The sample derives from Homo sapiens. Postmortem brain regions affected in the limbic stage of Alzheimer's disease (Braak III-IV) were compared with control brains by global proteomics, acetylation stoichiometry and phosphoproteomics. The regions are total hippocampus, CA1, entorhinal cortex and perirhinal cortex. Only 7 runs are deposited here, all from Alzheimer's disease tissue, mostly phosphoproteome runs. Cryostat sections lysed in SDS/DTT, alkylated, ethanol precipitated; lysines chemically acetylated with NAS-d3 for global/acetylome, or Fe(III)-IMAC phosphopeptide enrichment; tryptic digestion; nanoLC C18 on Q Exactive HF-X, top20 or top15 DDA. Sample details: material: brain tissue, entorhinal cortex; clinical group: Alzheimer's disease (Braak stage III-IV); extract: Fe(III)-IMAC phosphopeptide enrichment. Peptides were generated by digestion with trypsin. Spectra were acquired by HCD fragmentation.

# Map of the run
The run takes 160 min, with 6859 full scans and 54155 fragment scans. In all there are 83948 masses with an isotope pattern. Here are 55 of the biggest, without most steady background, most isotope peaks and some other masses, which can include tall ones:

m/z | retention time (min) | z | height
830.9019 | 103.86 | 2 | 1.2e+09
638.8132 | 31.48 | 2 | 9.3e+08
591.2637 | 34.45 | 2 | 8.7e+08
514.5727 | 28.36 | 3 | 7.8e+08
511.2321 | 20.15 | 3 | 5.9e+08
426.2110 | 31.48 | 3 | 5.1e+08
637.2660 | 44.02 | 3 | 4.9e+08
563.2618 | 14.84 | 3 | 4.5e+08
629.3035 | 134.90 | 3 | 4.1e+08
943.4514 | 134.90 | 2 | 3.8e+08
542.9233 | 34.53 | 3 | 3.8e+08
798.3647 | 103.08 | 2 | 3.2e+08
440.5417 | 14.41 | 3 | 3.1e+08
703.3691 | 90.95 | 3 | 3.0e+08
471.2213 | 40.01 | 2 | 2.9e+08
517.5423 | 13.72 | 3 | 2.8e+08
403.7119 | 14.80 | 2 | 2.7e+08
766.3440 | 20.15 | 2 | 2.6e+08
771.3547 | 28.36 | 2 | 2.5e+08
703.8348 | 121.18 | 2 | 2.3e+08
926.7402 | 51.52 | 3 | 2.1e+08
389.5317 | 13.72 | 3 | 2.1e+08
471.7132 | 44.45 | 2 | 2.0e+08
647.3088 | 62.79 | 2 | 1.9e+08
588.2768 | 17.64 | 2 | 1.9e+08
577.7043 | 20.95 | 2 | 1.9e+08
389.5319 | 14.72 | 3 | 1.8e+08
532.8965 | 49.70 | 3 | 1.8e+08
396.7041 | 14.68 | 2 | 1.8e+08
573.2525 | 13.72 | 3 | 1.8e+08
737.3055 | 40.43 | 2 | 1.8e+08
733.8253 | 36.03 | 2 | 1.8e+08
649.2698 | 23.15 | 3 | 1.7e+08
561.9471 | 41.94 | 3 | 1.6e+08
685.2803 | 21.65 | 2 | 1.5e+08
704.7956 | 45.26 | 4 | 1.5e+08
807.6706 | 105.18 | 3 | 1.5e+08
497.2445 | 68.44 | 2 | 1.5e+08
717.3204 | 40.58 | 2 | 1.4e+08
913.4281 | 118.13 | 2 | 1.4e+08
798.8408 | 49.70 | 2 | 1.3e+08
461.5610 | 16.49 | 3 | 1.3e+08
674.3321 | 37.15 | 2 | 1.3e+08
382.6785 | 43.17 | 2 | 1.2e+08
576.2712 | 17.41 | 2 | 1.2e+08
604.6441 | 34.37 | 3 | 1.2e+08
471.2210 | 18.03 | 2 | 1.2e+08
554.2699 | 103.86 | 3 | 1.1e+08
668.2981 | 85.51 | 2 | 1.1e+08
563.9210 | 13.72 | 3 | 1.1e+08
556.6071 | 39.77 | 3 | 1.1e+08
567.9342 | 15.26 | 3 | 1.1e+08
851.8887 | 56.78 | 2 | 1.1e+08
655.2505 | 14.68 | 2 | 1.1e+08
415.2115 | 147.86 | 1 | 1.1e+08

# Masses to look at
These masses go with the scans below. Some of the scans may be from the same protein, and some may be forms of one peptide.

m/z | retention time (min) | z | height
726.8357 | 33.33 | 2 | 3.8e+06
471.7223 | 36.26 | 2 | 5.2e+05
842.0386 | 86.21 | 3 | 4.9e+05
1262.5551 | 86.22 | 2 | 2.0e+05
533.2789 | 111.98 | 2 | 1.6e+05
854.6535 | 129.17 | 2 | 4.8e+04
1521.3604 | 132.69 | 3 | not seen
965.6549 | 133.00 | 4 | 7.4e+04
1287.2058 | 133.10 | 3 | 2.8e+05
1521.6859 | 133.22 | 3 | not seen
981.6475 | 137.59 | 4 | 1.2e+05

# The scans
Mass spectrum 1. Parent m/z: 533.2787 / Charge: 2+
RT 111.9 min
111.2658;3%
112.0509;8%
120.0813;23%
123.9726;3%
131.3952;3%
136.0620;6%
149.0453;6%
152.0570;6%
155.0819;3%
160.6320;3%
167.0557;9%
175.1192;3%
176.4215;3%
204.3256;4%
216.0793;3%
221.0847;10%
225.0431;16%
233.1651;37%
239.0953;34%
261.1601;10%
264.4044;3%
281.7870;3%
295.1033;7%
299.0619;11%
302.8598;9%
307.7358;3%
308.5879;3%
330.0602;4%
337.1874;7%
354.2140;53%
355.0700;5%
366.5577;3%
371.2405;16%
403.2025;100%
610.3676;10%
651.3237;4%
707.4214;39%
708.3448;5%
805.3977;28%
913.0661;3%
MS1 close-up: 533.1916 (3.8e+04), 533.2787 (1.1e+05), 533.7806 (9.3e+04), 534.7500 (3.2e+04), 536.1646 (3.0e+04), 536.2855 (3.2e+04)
Best match: IFPGLS[Phospho]PVR, probability 99%
Peak labels:
y1 175.1192
y3 371.2405
y5 651.3237
y6 708.3448
y7 805.3977
y7^2+ 403.2025
b2 261.1601
y3-NH3 354.2140
y6-H3PO4 610.3676
y7-H3PO4 707.4214
a2 233.1651
PG internal 155.0819
immonium F 120.0813

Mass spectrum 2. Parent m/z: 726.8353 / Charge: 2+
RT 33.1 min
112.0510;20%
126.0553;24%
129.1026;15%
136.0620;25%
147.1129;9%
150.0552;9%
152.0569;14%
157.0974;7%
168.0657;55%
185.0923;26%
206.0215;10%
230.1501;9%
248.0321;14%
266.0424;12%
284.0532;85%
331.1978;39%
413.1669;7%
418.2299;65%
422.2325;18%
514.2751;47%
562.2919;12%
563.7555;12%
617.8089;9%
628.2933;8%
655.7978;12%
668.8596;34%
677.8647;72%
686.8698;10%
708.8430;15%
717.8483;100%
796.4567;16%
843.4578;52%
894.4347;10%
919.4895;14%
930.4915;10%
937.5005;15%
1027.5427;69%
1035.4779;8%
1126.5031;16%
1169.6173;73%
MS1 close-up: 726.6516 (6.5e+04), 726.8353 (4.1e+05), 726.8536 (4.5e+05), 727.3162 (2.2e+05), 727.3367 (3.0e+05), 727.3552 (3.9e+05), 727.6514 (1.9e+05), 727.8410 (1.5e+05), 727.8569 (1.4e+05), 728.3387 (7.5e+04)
Best match: unidentified

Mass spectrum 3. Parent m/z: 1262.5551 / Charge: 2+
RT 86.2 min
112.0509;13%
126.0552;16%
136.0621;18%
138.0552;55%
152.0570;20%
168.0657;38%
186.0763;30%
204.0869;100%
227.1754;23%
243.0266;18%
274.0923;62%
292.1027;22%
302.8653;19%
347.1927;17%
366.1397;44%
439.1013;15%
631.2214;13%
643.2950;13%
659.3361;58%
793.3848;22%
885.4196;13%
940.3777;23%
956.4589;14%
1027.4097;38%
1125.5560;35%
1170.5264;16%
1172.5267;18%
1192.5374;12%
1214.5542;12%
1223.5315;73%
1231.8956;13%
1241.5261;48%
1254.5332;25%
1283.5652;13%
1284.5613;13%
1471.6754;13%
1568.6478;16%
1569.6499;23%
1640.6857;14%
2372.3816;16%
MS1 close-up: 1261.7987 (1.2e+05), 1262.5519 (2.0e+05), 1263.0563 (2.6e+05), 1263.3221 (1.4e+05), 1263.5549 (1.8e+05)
Best match: IIVDDAEEADTEPVSGGS[Phospho]PSQAEK, probability 90%
Peak labels:
y3 347.1927
y6 659.3361
y9 940.3777
y10 1027.4097
y12 1223.5315
y15 1568.6478
b2 227.1754
b8 885.4196
b9 956.4589
b11 1172.5267
y12-H3PO4 1125.5560
b12-H2O 1283.5652
b12-H2O iso1 1284.5613
y15 iso1 1569.6499

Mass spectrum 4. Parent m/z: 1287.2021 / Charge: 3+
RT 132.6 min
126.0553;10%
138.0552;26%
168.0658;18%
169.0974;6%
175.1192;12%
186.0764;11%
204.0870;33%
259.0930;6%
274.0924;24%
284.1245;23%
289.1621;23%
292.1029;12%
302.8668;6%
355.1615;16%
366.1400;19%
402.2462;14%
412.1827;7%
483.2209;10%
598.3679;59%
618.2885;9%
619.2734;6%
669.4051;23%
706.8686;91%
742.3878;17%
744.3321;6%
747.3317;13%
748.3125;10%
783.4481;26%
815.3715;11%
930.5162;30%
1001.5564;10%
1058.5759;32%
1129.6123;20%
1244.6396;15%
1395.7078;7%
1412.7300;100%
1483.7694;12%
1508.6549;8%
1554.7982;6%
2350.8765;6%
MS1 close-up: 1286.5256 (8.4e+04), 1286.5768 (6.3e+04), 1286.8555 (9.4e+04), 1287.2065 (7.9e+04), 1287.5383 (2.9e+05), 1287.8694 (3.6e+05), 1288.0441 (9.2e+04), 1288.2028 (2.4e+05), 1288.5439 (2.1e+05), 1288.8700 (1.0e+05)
Best match: GVNFAEEPM[Oxidation]QS[Phospho]DSEDGEEEEAAPADAGAFNAPVINR, probability 45%; or GVNFAEEPM[Oxidation]QSDS[Phospho]EDGEEEEAAPADAGAFNAPVINR, probability 40%
Peak labels for the leading candidate:
y1 175.1192
y2 289.1621
y3 402.2462
y5 598.3679
y6 669.4051
y7 783.4481
y8 930.5162
y9 1001.5564
y10 1058.5759
y11 1129.6123
y12 1244.6396
y14 1412.7300
y14^2+ 706.8686
y15 1483.7694
y15^2+ 742.3878
y16 1554.7982
b6 618.2885
b7 747.3317
y14-NH3 1395.7078
AP internal 169.0974
EE internal 259.0930
PAD internal 284.1245
APAD internal 355.1615
PADAG internal 412.1827
PADAGA internal 483.2209

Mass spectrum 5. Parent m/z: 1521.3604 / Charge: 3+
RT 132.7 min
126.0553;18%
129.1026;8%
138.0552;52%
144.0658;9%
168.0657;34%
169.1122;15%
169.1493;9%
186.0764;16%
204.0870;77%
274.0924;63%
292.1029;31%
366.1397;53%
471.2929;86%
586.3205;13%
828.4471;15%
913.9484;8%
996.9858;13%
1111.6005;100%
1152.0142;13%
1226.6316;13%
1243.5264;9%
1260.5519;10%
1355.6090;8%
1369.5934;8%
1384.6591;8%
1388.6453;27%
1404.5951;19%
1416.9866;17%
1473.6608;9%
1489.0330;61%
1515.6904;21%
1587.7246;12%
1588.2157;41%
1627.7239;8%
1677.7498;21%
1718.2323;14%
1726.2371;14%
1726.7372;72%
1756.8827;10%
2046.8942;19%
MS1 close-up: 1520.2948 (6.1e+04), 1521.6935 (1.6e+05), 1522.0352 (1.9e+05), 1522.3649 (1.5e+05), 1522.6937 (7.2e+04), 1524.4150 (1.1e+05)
Best match: GQEPNDTNQYLKPPSRPS[Phospho]PDSSESDWETLDPSVLEDPNLK, probability 25%; or GQEPNDTNQYLKPPSRPSPDSSESDWET[Phospho]LDPSVLEDPNLK, probability 10%; or GQEPNDTNQYLKPPSRPSPDSSES[Phospho]DWETLDPSVLEDPNLK, probability 5%; or GQEPNDTNQYLKPPSRPSPDSS[Phospho]ESDWETLDPSVLEDPNLK, probability 5%
Peak labels for the leading candidate:
y4 471.2929
y5 586.3205
y7 828.4471
y10 1111.6005
y11 1226.6316
y28^2+ 1587.7246
b11 1260.5519
b12 1388.6453
b30^2+ 1726.2371
y1-H2O 129.1026
b11-NH3 1243.5264
p-NH3^3+ 1515.6904
y28^2+ iso1 1588.2157

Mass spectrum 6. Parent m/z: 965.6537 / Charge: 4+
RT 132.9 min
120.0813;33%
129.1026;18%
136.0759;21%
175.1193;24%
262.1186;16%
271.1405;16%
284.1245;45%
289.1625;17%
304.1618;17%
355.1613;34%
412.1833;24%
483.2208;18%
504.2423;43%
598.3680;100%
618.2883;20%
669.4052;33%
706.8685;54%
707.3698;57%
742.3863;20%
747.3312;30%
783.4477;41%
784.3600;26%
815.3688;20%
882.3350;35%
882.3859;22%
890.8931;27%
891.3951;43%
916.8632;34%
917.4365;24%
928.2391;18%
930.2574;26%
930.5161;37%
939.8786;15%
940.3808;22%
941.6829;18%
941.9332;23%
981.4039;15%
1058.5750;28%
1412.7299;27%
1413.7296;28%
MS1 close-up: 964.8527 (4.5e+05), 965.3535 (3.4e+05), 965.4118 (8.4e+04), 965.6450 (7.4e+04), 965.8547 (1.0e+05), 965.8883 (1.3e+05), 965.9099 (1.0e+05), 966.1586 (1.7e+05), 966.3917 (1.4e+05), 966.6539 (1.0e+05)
Best match: GVNFAEEPM[Oxidation]QS[Phospho]DSEDGEEEEAAPADAGAFNAPVINR, probability 45%; or GVNFAEEPM[Oxidation]QSDS[Phospho]EDGEEEEAAPADAGAFNAPVINR, probability 45%
Peak labels for the leading candidate:
y1 175.1193
y2 289.1625
y5 598.3680
y6 669.4052
y7 783.4477
y8 930.5161
y10 1058.5750
y14 1412.7299
y14^2+ 706.8685
y15^2+ 742.3863
b3 271.1405
b6 618.2883
b7 747.3312
a2 129.1026
NF internal 262.1186
PAD internal 284.1245
APAD internal 355.1613
PADAG internal 412.1833
PADAGA internal 483.2208
immonium F 120.0813
y14^2+ iso1 707.3698
y14 iso1 1413.7296

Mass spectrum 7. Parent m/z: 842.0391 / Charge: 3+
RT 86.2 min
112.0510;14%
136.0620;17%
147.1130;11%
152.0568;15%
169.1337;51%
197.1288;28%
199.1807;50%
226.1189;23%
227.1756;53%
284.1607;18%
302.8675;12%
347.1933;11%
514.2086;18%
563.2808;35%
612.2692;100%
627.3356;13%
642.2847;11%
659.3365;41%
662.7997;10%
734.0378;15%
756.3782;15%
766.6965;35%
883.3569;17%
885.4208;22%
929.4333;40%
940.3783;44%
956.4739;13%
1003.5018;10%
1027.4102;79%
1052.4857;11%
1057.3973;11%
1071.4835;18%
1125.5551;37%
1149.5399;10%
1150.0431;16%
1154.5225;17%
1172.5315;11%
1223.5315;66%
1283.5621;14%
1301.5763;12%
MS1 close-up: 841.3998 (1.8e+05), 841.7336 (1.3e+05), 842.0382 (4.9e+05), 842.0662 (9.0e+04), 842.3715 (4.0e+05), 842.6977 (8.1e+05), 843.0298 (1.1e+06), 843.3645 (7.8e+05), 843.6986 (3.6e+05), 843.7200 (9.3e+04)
The same neutral mass as scan 3, at another charge and at about the same time. Shared peaks include that scan's b2, b8, b11, y3, y6, y9, y10 and y12.
Best match: IIVDDAEEADTEPVSGGS[Phospho]PSQAEK, probability 99%
Peak labels:
y1 147.1130
y3 347.1933
y6 659.3365
y8 883.3569
y9 940.3783
y10 1027.4102
y10^2+ 514.2086
y12 1223.5315
y12^2+ 612.2692
b2 227.1756
b6 627.3356
b7 756.3782
b8 885.4208
b10 1071.4835
b11 1172.5315
b12 1301.5763
y10-H3PO4 929.4333
y12-H3PO4 1125.5551
y12-H3PO4^2+ 563.2808
b11-H2O 1154.5225
b12-H2O 1283.5621
a2 199.1807
PV-CO internal 169.1337
PV internal 197.1288
PVS internal 284.1607

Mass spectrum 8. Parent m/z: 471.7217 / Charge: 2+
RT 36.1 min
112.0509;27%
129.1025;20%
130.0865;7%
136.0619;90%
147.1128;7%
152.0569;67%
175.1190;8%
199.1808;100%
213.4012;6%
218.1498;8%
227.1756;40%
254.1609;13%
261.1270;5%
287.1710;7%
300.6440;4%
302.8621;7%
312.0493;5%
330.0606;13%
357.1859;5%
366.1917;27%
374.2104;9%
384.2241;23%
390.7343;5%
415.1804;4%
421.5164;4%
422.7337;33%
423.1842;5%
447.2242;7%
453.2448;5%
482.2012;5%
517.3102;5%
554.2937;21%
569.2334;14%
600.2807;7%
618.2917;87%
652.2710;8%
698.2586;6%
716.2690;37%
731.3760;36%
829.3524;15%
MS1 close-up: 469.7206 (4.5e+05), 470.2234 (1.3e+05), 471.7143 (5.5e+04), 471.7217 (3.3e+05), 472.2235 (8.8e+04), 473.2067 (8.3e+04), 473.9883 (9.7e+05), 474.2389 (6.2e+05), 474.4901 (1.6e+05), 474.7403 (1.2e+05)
Best match: ILM[Oxidation]SPS[Phospho]AK, probability 98%
Peak labels:
y1 147.1128
y2 218.1498
y4 482.2012
y5 569.2334
y6 716.2690
y7 829.3524
y7^2+ 415.1804
b2 227.1756
b3 374.2104
y1-H2O 129.1025
y1-NH3 130.0865
y3-H3PO4 287.1710
y4-H3PO4 384.2241
y6-H3PO4 618.2917
y6-CH4SO 652.2710
y6-H2O 698.2586
y7-H3PO4 731.3760
y7-H3PO4^2+ 366.1917
a2 199.1808
p-H3PO4^2+ 422.7337
LM[Oxidation] internal 261.1270

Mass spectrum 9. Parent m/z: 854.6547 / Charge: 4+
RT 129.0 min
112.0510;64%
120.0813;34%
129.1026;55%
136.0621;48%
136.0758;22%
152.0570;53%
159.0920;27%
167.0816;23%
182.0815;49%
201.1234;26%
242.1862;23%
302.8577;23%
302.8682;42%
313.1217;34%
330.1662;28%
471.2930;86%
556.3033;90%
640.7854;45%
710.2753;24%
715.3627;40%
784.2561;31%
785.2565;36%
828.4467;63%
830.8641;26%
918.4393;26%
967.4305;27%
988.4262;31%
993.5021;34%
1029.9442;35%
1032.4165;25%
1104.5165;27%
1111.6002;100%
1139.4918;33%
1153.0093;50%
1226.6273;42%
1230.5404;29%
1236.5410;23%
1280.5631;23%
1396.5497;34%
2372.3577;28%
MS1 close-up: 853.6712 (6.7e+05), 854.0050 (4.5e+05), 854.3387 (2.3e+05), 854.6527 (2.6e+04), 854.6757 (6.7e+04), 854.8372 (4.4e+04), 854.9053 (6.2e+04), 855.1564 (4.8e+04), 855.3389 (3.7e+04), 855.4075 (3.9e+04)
Best match: LKPPSRPS[Phospho]PDSSESDWETLDPSVLEDPNLK, probability 55%; or LKPPS[Phospho]RPSPDSSESDWETLDPSVLEDPNLK, probability 15%; or LKPPSRPSPDS[Phospho]SESDWETLDPSVLEDPNLK, probability 10%; or LKPPSRPSPDSS[Phospho]ESDWETLDPSVLEDPNLK, probability 5%
Peak labels for the leading candidate:
y4 471.2930
y6 715.3627
y7 828.4467
y10 1111.6002
y10^2+ 556.3033
y11 1226.6273
b2 242.1862
b15^2+ 830.8641
b17^2+ 988.4262
b20^2+ 1153.0093
y1-H2O 129.1026
b18-H2O^2+ 1029.9442
b22-NH3^2+ 1236.5410
TLD internal 330.1662
immonium W 159.0920

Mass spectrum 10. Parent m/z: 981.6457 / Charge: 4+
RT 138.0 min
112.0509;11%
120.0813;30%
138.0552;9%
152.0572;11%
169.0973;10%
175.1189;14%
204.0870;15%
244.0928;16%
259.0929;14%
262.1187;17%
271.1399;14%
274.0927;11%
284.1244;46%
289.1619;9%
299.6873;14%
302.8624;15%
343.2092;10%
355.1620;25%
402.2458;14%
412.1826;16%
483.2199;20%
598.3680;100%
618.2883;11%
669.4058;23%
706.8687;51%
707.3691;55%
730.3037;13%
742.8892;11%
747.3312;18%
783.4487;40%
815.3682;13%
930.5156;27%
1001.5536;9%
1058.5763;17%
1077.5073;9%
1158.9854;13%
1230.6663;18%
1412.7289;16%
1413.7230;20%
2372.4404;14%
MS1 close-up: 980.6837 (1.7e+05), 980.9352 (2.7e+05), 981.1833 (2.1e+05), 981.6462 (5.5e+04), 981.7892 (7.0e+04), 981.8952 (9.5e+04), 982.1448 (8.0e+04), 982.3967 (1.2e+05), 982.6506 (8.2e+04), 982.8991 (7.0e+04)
Best match: GVNFAEEPMQS[Phospho]DS[Phospho]EDGEEEEAAPADAGAFNAPVINR, probability 90%
Peak labels:
y1 175.1189
y2 289.1619
y3 402.2458
y5 598.3680
y5^2+ 299.6873
y6 669.4058
y7 783.4487
y8 930.5156
y9 1001.5536
y10 1058.5763
y14 1412.7289
y14^2+ 706.8687
b3 271.1399
b6 618.2883
b7 747.3312
b7-NH3 730.3037
AP internal 169.0973
DAG internal 244.0928
EE internal 259.0929
NF internal 262.1187
PAD internal 284.1244
APAD internal 355.1620
PADAG internal 412.1826
PADAGA internal 483.2199
immonium F 120.0813
y14^2+ iso1 707.3691
y14 iso1 1413.7230

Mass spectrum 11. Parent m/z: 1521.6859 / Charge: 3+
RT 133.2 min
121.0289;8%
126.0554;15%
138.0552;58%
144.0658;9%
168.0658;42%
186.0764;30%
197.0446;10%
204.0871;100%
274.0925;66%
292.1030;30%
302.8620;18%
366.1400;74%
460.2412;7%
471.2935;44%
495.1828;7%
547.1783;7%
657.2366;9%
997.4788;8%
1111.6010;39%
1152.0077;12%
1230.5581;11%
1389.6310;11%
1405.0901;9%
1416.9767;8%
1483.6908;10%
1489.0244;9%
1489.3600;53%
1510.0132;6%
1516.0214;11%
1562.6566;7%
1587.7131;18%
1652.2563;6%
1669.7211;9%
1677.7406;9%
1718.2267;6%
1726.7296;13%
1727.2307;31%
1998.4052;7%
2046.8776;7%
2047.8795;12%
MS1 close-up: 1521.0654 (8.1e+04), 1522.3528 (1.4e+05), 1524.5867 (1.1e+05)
Best match: GQEPNDTN[Deamidated]QYLKPPS[Phospho]RPSPDSSESDWETLDPSVLEDPNLK, probability 25%; or GQEPN[Deamidated]DTNQYLKPPS[Phospho]RPSPDSSESDWETLDPSVLEDPNLK, probability 20%; or GQ[Deamidated]EPNDTNQYLKPPS[Phospho]RPSPDSSESDWETLDPSVLEDPNLK, probability 5%; or GQEPNDTNQ[Deamidated]YLKPPS[Phospho]RPSPDSSESDWETLDPSVLEDPNLK, probability 5%
Peak labels for the leading candidate:
y4 471.2935
y10 1111.6010
y28^2+ 1587.7131
y37^3+ 1416.9767
b12 1389.6310
b20^2+ 1152.0077
b30^2+ 1726.7296
b36^2+ 2046.8776
b30-H3PO4^2+ 1677.7406
b30-NH3^2+ 1718.2267
p-H3PO4^3+ 1489.0244
p-NH3^3+ 1516.0214
b30^2+ iso1 1727.2307

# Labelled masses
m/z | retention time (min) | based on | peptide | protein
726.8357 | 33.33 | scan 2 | unlabelled | -
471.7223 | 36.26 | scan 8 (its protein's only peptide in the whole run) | ILM[Oxidation]SPS[Phospho]AK | INPP5A (rests on one peptide)
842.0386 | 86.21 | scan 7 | IIVDDAEEADTEPVSGGS[Phospho]PSQAEK | SPHKAP
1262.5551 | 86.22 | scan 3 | IIVDDAEEADTEPVSGGS[Phospho]PSQAEK | SPHKAP
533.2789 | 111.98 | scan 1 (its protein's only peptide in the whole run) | IFPGLS[Phospho]PVR | CARMIL1 (rests on one peptide)
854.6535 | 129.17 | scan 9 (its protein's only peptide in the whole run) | LKPPSRPS[Phospho]PDSSESDWETLDPSVLEDPNLK (site uncertain) | AVL9 (rests on one peptide)
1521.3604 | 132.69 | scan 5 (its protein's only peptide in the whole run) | GQEPNDTNQYLKPPSRPS[Phospho]PDSSESDWETLDPSVLEDPNLK (only a guess) | AVL9, if the peptide is right (rests on one peptide)
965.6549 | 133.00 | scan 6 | GVNFAEEPM[Oxidation]QS[Phospho]DSEDGEEEEAAPADAGAFNAPVINR (site uncertain) | PRKAR2B
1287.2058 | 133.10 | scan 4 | GVNFAEEPM[Oxidation]QS[Phospho]DSEDGEEEEAAPADAGAFNAPVINR (site uncertain) | PRKAR2B
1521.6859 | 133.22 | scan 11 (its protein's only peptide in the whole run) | GQEPNDTN[Deamidated]QYLKPPS[Phospho]RPSPDSSESDWETLDPSVLEDPNLK (only a guess) | AVL9, if the peptide is right (rests on one peptide)
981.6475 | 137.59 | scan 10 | GVNFAEEPMQS[Phospho]DS[Phospho]EDGEEEEAAPADAGAFNAPVINR | PRKAR2B